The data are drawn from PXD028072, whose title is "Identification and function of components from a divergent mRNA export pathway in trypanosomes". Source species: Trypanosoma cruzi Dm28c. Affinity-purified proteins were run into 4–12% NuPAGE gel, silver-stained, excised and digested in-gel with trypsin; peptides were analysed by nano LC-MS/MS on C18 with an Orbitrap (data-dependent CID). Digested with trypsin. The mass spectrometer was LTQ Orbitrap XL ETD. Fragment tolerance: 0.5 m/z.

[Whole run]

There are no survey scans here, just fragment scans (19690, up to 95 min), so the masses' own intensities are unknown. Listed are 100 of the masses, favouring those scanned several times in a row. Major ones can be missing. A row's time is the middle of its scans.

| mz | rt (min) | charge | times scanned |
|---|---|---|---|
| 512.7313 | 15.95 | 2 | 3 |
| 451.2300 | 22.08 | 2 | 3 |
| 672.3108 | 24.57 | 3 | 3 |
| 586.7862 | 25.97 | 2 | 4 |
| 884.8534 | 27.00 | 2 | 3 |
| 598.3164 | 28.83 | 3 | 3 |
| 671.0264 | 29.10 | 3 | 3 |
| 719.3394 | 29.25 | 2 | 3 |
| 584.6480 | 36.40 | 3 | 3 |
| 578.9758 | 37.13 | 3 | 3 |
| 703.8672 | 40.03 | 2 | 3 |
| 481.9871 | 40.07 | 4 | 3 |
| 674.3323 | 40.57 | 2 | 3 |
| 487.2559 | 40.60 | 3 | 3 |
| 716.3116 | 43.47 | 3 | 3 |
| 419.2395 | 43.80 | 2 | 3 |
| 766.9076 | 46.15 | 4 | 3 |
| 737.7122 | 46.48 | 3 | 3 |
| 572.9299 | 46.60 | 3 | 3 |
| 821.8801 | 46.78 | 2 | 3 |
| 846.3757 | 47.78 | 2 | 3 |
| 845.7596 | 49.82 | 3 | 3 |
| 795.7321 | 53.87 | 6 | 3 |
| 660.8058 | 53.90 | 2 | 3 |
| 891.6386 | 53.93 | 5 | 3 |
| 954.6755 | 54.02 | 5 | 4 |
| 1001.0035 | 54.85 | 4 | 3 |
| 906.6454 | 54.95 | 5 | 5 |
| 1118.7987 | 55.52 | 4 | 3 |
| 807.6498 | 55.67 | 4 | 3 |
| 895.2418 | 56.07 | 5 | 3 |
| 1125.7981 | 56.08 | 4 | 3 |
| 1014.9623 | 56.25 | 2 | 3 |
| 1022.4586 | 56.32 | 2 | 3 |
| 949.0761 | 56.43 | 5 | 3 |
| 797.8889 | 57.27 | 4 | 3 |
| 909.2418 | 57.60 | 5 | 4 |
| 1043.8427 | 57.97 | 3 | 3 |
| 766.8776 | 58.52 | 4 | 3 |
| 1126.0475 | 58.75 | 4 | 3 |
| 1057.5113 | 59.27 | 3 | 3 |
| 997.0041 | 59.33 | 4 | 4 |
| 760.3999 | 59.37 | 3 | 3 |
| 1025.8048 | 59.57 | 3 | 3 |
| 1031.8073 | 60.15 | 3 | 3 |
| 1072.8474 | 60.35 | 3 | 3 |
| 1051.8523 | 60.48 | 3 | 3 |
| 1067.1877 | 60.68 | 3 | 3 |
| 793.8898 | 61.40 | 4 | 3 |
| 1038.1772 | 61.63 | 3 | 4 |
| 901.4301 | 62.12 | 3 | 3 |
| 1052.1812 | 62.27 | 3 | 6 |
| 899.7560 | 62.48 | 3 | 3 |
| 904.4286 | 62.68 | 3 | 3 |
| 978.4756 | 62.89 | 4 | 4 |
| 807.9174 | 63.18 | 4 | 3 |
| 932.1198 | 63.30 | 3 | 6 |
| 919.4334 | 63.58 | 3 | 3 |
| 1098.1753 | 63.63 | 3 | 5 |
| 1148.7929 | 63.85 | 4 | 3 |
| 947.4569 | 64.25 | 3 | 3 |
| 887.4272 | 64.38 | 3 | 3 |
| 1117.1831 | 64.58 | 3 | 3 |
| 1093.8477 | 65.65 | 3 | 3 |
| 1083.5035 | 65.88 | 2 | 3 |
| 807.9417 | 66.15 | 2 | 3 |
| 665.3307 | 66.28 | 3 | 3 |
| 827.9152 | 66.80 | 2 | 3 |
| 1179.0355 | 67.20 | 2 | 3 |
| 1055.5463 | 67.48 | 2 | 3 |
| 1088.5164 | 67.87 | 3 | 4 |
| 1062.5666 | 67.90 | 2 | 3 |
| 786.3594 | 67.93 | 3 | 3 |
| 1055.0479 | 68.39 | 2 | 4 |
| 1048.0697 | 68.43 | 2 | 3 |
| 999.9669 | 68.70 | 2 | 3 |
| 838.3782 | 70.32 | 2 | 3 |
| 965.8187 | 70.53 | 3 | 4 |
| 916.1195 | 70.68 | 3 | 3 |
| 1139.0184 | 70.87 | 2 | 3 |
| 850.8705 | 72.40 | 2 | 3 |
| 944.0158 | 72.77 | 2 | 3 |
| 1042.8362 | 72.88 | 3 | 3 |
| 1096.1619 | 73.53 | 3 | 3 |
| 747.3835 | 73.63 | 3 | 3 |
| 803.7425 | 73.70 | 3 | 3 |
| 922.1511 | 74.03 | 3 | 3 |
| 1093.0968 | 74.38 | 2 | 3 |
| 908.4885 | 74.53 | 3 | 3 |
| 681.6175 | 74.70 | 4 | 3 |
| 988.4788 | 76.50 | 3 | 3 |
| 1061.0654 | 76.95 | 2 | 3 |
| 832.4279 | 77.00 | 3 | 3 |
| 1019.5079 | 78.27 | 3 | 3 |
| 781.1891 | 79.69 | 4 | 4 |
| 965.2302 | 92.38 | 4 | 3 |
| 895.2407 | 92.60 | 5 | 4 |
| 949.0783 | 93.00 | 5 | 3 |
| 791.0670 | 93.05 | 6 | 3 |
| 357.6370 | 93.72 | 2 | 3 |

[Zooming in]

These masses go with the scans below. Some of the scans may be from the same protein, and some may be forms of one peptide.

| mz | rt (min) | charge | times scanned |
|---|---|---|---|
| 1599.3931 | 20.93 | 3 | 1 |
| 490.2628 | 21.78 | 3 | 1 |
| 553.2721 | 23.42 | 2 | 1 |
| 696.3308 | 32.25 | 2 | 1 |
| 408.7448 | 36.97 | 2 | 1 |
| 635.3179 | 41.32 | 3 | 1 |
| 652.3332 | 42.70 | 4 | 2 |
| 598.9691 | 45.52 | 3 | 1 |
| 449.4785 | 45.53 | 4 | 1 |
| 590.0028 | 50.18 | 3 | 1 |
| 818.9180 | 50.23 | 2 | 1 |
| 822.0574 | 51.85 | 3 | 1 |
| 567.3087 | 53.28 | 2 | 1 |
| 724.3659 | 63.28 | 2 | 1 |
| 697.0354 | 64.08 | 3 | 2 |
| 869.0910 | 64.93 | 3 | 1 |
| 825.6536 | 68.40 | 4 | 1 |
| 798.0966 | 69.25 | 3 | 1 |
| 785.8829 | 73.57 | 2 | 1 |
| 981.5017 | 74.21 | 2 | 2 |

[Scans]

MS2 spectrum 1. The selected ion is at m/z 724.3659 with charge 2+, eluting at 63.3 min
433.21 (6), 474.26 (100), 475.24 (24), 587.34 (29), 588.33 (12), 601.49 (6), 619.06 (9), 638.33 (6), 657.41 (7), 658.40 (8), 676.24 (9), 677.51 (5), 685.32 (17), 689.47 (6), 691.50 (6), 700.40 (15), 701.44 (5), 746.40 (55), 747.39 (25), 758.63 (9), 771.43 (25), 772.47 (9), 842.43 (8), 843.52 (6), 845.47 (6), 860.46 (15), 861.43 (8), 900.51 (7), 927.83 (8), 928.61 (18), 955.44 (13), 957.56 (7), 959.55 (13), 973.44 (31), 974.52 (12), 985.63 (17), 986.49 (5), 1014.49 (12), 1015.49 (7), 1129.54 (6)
Assignments: y(4) (474.26), y(4)+i (475.24), y(7)-17 (771.43), y(7)-17+i (772.47), y(8) (845.47), b(10)-17 (957.56), y(9) (959.55)
Leading candidate: [+42.0106]-SSKSGNGSRAPTTR (0.40)
Protein: Uncharacterized protein (TCDM_00342, V5BSP7), if the peptide is right

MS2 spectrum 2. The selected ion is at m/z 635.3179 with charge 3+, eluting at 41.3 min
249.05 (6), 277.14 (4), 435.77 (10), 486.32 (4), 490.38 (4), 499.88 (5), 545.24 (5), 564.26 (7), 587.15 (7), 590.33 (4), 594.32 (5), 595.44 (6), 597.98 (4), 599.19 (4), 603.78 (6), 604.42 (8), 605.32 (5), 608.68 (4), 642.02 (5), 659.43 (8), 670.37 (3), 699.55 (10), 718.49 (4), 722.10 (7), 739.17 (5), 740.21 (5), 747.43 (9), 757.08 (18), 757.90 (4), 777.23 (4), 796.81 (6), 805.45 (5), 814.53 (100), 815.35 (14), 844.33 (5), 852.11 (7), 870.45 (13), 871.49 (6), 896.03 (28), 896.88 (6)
Assignments: b(2) (277.14), y(8)^2 (435.77), y(4) (486.32), y(9)^2 (499.88), y(12)^2 (642.02), b(12)^2 (659.43), y(13)^2 (699.55), y(14)^2 (757.08), y(15)^2 (814.53), y(8) (870.45), y(8)+i (871.49), y(16)^2 (896.03)
Leading candidate: IYDDDGNLKPGETTLPR (0.99)
Protein: Uncharacterized protein (TCDM_02978, V5DLD7)

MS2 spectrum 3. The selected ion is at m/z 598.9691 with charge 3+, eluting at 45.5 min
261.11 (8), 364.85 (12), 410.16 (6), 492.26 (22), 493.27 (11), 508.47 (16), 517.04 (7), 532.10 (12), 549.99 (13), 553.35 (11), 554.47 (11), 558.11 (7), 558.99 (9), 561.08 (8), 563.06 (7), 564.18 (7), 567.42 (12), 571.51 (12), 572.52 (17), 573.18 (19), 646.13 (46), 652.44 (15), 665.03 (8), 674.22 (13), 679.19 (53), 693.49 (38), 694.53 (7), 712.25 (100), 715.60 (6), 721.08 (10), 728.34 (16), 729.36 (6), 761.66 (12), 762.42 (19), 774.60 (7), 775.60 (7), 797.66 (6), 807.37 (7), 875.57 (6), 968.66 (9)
Assignments: y(6)^2 (364.85), b(4) (410.16), y(4) (492.26), y(13)^3 (508.47), y(14)^3 (532.10), b(6) (564.18), b(12)^2 (652.44), y(11)^2 (665.03), y(12)^2 (693.49), y(6) (728.34), y(6)+i (729.36), b(14)^2 (774.60), y(14)^2 (797.66), b(8) (807.37)
Leading candidate: SNAHGPNEFLHVPFTK (0.99)
Protein: Peptidase M20/M25/M40 (TCDM_06069, V5BHA2)

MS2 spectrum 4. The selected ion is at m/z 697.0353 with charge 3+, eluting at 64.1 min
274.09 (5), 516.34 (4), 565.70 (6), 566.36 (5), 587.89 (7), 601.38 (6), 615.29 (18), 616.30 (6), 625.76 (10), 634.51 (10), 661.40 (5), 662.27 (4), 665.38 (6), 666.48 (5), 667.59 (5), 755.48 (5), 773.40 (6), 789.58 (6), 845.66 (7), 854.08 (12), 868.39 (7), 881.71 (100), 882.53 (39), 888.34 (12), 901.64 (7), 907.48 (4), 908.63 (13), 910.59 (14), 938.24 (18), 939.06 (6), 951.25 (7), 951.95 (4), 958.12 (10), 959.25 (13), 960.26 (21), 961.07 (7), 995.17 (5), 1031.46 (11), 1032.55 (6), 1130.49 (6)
Assignments: y(2) (274.09), b(10)^2 (516.34), b(11)^2 (565.70), b(12)^2 (601.38), y(5) (615.29), y(5)+i (616.30), y(7) (773.40), y(15)^2 (789.58), y(16)^2 (854.08), b(9) (868.39), y(8) (888.34), b(18)^2 (908.63), y(17)^2 (910.59), b(19)^2 (958.12), y(18)^2 (960.26), b(10) (1031.46), b(10)+i (1032.55), b(11) (1130.49)
Leading candidate: AVVLEDGALYVADSANNLVR (0.99)
Protein: Flagellum-adhesion glycoprotein (TCDM_03244, V5BP43)

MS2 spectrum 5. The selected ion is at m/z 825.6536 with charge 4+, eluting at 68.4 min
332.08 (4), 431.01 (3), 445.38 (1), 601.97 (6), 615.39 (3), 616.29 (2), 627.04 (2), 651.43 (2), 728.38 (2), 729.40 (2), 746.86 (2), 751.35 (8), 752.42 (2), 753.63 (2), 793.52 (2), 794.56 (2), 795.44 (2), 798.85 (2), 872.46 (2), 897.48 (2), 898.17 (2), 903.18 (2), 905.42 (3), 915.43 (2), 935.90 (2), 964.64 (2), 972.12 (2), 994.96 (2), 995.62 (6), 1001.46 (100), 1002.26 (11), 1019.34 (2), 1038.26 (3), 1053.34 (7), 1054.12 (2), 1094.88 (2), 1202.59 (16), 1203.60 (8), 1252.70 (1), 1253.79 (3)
Assignments: y(20)^3 (751.35), b(16)^2 (798.85), b(20)^2 or y(27)^3 (1001.46), y(29)^3 (1053.34)
Leading candidate: AAGVPVDPSRVDALFTEFAGKDFDTVC[+57.0215]TEGK (0.65)
Protein: Putative 60S acidic ribosomal protein P2 beta (H6.4) (C4B63_18g838c, A0A2V2UG83), if the peptide is right

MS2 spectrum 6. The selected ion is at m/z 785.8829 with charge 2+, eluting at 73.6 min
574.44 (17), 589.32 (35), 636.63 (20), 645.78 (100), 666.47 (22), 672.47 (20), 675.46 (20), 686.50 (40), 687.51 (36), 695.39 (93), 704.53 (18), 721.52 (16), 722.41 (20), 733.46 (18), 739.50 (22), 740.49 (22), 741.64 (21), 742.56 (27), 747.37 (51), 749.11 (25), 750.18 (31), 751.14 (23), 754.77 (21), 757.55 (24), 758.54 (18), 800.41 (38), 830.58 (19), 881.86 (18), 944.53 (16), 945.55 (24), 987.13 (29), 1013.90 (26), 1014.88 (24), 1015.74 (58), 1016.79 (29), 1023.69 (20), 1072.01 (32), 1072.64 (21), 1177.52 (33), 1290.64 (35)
Assignments: -
Leading candidate: no peptide assigned

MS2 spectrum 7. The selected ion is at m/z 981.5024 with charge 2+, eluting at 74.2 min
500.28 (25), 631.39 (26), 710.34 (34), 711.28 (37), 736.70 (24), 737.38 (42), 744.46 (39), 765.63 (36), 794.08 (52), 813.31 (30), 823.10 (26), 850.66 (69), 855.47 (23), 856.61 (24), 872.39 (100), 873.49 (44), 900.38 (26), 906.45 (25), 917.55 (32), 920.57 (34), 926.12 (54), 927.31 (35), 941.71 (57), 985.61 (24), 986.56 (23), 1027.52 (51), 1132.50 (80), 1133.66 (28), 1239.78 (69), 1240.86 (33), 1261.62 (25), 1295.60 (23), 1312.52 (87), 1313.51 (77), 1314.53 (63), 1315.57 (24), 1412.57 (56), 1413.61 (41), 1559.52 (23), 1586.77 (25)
Assignments: y(4) (500.28), y(10)^2 (631.39), y(12)^2 (736.70), y(6) (744.46), y(13)^2 (765.63), y(14)^2 (794.08), b(8)-17 (813.31), y(15)^2 (850.66), y(7)-17 (855.47), y(7) (872.39), y(7)+i (873.49), y(8) (985.61), y(9) (1132.50), y(9)+i (1133.66), y(10) (1261.62), y(14) (1586.77)
Leading candidate: DFLGGPNEFIQDEVLLR (0.99)
Protein: Putative retrotransposon hot spot protein (RHS) (C4B63_131g51, A0A2V2UQ07)

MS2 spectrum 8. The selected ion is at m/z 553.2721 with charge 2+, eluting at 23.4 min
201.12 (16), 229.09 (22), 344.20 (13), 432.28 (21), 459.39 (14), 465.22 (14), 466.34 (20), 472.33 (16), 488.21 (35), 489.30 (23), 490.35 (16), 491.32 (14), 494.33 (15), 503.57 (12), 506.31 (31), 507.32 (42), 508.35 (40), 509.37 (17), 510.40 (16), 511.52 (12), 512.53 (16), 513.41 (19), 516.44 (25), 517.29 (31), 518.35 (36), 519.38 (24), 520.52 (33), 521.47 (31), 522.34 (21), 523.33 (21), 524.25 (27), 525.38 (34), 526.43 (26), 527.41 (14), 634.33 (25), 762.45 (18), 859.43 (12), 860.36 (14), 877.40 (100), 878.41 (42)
Assignments: a(2) (201.12), b(2) (229.09), b(3) (344.20), y(4) (432.28), b(4) (472.33), y(6) (634.33), y(7) (762.45), y(8)-18 (859.43), b(8) (860.36), y(8) (877.40), y(8)+i (878.41)
Leading candidate: VEDQTTGEVK (0.99)
Protein: Peptidase M20/M25/M40 (TCDM_06069, V5BHA2)

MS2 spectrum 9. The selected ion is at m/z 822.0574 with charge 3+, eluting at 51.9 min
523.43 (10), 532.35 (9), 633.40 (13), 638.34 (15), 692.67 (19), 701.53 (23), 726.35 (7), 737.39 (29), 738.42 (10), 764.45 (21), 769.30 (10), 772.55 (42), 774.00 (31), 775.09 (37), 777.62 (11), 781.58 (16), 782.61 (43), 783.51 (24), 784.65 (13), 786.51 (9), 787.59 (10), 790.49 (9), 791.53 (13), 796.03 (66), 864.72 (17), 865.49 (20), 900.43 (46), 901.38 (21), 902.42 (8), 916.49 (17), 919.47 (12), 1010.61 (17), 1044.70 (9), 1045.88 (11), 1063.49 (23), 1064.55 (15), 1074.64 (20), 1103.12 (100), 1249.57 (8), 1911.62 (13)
Assignments: y(5) (523.43), y(9)^2 (532.35), y(6) (638.34), b(12)^2 or b(6) (701.53), y(12)^2 (726.35), y(7) (737.39), y(7)+i (738.42), b(13)-18^2 (774.00), y(13)^2 (775.09), b(13)^2 (782.61), b(14)^2 (864.72), y(8) (900.43), y(8)+i (901.38), b(8) (916.49), y(18)^2 (1044.70), y(9) (1063.49), y(9)+i (1064.55), y(10) (1249.57)
Leading candidate: YGRPQVNTPSDWYYVDYGGVK (0.99)
Protein: Centromere/microtubule binding protein cbf5 (TCDM_04252, V5BRH3)

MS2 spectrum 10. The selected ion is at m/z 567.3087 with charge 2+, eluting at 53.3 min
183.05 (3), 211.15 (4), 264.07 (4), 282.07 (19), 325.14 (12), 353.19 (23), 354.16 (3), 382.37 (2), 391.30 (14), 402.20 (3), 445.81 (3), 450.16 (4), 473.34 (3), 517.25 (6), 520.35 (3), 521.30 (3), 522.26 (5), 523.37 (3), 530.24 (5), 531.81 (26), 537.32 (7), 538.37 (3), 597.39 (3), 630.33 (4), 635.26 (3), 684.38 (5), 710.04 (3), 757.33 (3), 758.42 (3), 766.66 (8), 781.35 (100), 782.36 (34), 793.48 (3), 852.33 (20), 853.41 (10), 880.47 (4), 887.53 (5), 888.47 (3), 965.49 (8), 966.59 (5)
Assignments: b(3)-18 (264.07), b(3) (282.07), a(4) (325.14), b(4) (353.19), b(4)+i (354.16), y(6)^2 (391.30), y(4)-17 (520.35), y(9)^2 (531.81), y(4) (537.32), y(4)+i (538.37), b(6) (597.39), y(6) (781.35), y(6)+i (782.36), y(7) (852.33), y(7)+i (853.41), y(8) (965.49), y(8)+i (966.59)
Leading candidate: APLAPFSFQR (0.99)
Protein: Putative NADP-dependent alcohol hydrogenase (C4B63_145g18, A0A2V2UNT1)

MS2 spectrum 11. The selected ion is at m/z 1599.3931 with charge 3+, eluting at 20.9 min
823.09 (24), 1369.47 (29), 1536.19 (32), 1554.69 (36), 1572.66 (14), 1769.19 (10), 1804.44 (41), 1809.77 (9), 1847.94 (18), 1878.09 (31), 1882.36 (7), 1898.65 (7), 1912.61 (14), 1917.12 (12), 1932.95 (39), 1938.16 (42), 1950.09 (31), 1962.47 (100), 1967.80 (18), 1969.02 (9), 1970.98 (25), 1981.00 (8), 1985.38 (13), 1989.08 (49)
Assignments: -
Leading candidate: none found

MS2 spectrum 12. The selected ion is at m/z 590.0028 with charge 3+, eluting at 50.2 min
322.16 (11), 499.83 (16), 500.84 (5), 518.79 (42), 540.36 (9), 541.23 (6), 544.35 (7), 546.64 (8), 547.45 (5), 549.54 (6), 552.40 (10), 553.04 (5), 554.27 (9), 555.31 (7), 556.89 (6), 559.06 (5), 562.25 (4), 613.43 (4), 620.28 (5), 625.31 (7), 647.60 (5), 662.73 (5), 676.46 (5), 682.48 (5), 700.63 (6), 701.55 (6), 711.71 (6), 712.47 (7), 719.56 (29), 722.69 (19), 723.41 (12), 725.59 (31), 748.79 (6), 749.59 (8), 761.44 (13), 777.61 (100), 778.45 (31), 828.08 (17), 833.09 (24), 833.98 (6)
Assignments: y(13)^3 (499.83), y(14)^3 (518.79), y(15)^3 (552.40), b(6) (676.46), y(12)^2 (700.63), y(14)^2 (777.61), y(15)^2 (828.08)
Leading candidate: LTGPC[+57.0215]FQRPPLIAAVK (0.95)
Protein: Centromere/microtubule binding protein cbf5 (TCDM_04252, V5BRH3)

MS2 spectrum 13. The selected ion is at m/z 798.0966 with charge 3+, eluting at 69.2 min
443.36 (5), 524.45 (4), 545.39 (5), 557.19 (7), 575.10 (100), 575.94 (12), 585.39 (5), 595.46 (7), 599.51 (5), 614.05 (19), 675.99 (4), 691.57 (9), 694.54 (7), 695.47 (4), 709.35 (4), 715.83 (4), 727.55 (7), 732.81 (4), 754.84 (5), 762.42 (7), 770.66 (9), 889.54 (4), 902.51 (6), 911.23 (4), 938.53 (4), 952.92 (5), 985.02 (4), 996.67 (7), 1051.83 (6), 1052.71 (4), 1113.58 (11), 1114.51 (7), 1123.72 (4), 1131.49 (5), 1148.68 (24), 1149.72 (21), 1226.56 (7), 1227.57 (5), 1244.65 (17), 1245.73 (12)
Assignments: b(4) (443.36), y(10)^2 (575.10), b(12)-18^2 (614.05), y(9) (1051.83), y(9)+i (1052.71), b(11)-18 (1113.58), b(11)-18+i (1114.51), b(21)^2 (1123.72), b(11) (1131.49), y(10) (1148.68), y(10)+i (1149.72), b(12) (1244.65), b(12)+i (1245.73)
Leading candidate: ISLEAQDSEGTLPPGQWPLLLK (0.60)
Protein: Centromere/microtubule binding protein cbf5 (TCDM_04252, V5BRH3), if the peptide is right

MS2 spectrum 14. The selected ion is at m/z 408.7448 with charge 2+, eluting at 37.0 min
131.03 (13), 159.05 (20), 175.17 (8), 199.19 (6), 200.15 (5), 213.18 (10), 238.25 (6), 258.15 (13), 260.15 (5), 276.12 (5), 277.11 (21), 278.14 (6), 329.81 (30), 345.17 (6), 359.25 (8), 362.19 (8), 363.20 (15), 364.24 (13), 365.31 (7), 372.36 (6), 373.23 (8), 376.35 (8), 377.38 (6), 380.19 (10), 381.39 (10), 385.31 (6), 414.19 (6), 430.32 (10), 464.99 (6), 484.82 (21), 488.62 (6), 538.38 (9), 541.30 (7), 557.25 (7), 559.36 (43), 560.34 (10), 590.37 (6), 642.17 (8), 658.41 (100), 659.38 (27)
Assignments: a(2) (131.03), b(2) (159.05), b(3) (258.15), y(2) (260.15), y(6)^2 (329.81), y(3) (359.25), y(4) (430.32), y(5)-18 (541.30), b(6) (557.25), y(5) (559.36), y(5)+i (560.34), y(6) (658.41), y(6)+i (659.38)
Leading candidate: SAVEAVLK (0.95)
Protein: Putative 60S acidic ribosomal protein P2 beta (H6.4) (C4B63_18g838c, A0A2V2UG83)

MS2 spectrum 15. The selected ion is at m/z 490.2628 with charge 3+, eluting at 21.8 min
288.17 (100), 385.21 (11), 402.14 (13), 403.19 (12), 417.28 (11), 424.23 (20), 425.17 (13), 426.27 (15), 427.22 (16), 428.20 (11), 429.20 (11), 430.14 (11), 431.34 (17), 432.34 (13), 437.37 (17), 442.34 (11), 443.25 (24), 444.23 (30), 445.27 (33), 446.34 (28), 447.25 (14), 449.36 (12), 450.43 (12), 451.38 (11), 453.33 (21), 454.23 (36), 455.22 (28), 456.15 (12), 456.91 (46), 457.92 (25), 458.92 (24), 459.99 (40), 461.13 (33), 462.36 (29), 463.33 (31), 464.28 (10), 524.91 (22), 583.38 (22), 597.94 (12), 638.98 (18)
Assignments: -
Leading candidate: no peptide assigned

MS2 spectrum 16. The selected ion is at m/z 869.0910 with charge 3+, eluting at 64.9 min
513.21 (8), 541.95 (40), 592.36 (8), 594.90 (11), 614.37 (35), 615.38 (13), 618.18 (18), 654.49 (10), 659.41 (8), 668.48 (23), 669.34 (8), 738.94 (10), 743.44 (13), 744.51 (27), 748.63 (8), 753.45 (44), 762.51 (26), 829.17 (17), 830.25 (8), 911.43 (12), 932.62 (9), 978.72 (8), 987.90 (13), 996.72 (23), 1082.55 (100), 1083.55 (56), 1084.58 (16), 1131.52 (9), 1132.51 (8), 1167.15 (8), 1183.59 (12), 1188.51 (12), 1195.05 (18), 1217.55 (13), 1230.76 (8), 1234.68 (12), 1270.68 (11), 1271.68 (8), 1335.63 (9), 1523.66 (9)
Assignments: b(4) (513.21), y(9)^2 (541.95), b(11)^2 (594.90), y(5) (614.37), y(5)+i (615.38), b(12)-18^2 (659.41), b(12)^2 (668.48), y(6) (743.44), b(14)-18^2 (753.45), b(14)^2 (762.51), b(8) (911.43), b(18)^2 (996.72), y(9) (1082.55), y(9)+i (1083.55), b(10) (1131.52), b(10)+i (1132.51), y(10) (1183.59), b(11) (1188.51), b(21)^2 (1195.05), y(11) (1270.68), y(11)+i (1271.68), b(12) (1335.63), b(14) (1523.66)
Leading candidate: VHFEPDSVGYGFSTPELEPWLAK (0.90)
Protein: Peptidase M20/M25/M40 (TCDM_06069, V5BHA2)

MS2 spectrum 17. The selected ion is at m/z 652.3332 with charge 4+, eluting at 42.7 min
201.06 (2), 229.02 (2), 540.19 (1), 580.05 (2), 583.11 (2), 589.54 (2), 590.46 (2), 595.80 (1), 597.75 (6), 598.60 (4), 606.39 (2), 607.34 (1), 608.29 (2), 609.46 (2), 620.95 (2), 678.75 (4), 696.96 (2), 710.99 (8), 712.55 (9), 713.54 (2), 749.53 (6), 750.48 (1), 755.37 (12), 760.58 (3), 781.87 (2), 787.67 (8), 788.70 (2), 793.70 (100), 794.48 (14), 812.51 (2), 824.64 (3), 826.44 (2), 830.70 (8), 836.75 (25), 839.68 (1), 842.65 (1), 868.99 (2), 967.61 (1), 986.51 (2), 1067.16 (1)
Assignments: b(2) (229.02), y(11)^2 (597.75), y(19)^3 (678.75), y(13)^2 (710.99), y(20)^3 (712.55), y(7) (755.37), y(14)^2 (760.58), b(22)^3 or y(22)-18^3 (787.67), y(22)^3 (793.70), y(15)^2 (824.64), y(23)^3 (836.75)
Leading candidate: VEDQTTGEVKVPEAHC[+57.0215]AIPEAVVK (0.99)
Protein: Peptidase M20/M25/M40 (TCDM_06069, V5BHA2)

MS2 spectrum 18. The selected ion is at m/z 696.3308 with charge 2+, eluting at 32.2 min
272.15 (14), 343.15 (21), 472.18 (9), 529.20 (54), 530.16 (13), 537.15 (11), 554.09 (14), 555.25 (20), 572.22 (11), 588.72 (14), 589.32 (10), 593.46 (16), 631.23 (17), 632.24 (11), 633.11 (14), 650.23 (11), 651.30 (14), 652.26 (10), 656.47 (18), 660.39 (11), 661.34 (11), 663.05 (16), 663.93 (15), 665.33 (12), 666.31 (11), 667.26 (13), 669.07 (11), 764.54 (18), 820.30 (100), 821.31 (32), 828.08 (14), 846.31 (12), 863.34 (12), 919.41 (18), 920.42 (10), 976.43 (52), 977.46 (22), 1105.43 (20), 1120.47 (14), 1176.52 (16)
Assignments: y(2) (272.15), y(3) (343.15), y(4) (472.18), y(5) (529.20), y(5)+i (530.16), b(6)-17 (555.25), b(6) (572.22), y(11)^2 (588.72), y(7) (820.30), y(7)+i (821.31), b(8)-17 (846.31), b(8) (863.34), y(8) (919.41), y(9) (976.43), y(9)+i (977.46), y(10) (1105.43), b(11) (1120.47), y(11) (1176.52)
Leading candidate: TNAEGVQYGEAPR (0.99)
Protein: Centromere/microtubule binding protein cbf5 (TCDM_04252, V5BRH3)

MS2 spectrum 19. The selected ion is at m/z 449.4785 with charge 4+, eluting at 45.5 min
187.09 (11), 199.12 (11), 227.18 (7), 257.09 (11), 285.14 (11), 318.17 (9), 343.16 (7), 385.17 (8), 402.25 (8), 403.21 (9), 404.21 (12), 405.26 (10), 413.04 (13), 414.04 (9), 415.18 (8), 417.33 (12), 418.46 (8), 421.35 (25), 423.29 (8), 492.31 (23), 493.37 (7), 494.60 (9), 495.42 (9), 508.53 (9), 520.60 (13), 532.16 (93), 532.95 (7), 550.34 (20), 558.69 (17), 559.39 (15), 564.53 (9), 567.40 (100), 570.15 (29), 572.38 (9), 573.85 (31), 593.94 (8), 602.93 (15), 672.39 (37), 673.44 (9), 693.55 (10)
Same neutral mass as scan 3, in a different charge state and at about the same time. Recurring here: scan 3's y(4), y(12)^2, y(13)^3 and y(14)^3.
Assignments: b(8)^2 (404.21), y(7)^2 (421.35), y(4) (492.31), y(4)+i (493.37), y(13)^3 (508.53), y(14)^3 (532.16), y(9)^2 (559.39), y(15)^3 (570.15), b(11)-18^2 (593.94), b(11)^2 (602.93), y(12)^2 (693.55)
Leading candidate: SNAHGPNEFLHVPFTK (0.99)
Protein: Peptidase M20/M25/M40 (TCDM_06069, V5BHA2)

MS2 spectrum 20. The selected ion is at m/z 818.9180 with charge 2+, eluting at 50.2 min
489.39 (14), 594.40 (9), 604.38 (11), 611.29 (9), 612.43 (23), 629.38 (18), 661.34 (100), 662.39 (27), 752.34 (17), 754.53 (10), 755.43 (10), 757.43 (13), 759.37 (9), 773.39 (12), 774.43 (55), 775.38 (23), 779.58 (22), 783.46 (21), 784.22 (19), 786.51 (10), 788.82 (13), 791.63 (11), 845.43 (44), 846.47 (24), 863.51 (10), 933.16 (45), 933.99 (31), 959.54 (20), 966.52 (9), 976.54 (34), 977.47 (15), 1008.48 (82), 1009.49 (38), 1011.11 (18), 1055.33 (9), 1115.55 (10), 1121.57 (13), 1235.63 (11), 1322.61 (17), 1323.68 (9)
Assignments: y(4) (489.39), y(5) (604.38), b(6)-18 (611.29), b(6)-17 (612.43), b(6) (629.38), y(6) (661.34), y(6)+i (662.39), y(7)-17 (757.43), y(7) (774.43), y(8) (845.43), y(8)+i (846.47), b(8) (863.51), b(9)-17 (959.54), b(9) (976.54), b(9)+i (977.47), y(9) (1008.48), y(9)+i (1009.49), y(10) (1121.57), y(11) (1235.63), y(12) (1322.61), y(12)+i (1323.68)
Leading candidate: TNVSNIYAIGDVTNR (0.99)
Protein: Trypanothione reductase (TPR, P28593)

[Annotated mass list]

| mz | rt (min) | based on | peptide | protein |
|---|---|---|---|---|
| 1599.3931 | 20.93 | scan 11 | unknown | - |
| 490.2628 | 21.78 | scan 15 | unknown | - |
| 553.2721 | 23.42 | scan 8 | VEDQTTGEVK | Peptidase M20/M25/M40 (V5BHA2) |
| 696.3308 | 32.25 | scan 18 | TNAEGVQYGEAPR | Centromere/microtubule binding protein cbf5 (V5BRH3) |
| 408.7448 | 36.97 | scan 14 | SAVEAVLK | Putative 60S acidic ribosomal protein P2 beta (H6.4) (A0A2V2UG83) |
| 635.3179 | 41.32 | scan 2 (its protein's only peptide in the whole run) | IYDDDGNLKPGETTLPR | Uncharacterized protein (V5DLD7) (rests on one peptide) |
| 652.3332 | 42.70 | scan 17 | VEDQTTGEVKVPEAHC[+57.0215]AIPEAVVK | Peptidase M20/M25/M40 (V5BHA2) |
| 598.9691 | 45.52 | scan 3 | SNAHGPNEFLHVPFTK | Peptidase M20/M25/M40 (V5BHA2) |
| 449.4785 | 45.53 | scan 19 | SNAHGPNEFLHVPFTK | Peptidase M20/M25/M40 (V5BHA2) |
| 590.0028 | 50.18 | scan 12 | LTGPC[+57.0215]FQRPPLIAAVK | Centromere/microtubule binding protein cbf5 (V5BRH3) |
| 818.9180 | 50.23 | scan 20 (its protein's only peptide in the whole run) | TNVSNIYAIGDVTNR | TPR (rests on one peptide) |
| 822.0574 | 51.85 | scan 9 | YGRPQVNTPSDWYYVDYGGVK | Centromere/microtubule binding protein cbf5 (V5BRH3) |
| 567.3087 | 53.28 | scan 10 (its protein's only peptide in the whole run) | APLAPFSFQR | Putative NADP-dependent alcohol hydrogenase (A0A2V2UNT1) (rests on one peptide) |
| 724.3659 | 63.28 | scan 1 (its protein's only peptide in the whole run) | [+42.0106]-SSKSGNGSRAPTTR (only a guess) | Uncharacterized protein (V5BSP7), if the peptide is right (rests on one peptide) |
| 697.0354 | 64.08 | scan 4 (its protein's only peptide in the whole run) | AVVLEDGALYVADSANNLVR | Flagellum-adhesion glycoprotein (V5BP43) (rests on one peptide) |
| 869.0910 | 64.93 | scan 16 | VHFEPDSVGYGFSTPELEPWLAK | Peptidase M20/M25/M40 (V5BHA2) |
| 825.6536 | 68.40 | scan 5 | AAGVPVDPSRVDALFTEFAGKDFDTVC[+57.0215]TEGK (uncertain) | Putative 60S acidic ribosomal protein P2 beta (H6.4) (A0A2V2UG83), if the peptide is right |
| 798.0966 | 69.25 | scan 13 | ISLEAQDSEGTLPPGQWPLLLK (uncertain) | Centromere/microtubule binding protein cbf5 (V5BRH3), if the peptide is right |
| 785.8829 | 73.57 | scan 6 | unknown | - |
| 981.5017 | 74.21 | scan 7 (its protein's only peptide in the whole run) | DFLGGPNEFIQDEVLLR | Putative retrotransposon hot spot protein (RHS) (A0A2V2UQ07) (rests on one peptide) |

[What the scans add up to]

- Scans 3, 8, 16, 17 and 19: 4 peptides of Peptidase M20/M25/M40 (TCDM_06069, V5BHA2). These scans cover residues 248-271, 367-389 and 437-452 of its 478 residues.
- Scans 9, 12 and 18: 3 peptides of Centromere/microtubule binding protein cbf5 (TCDM_04252, V5BRH3). These scans cover residues 156-171 and 381-414 of its 428 residues. Scan 13 may belong here too.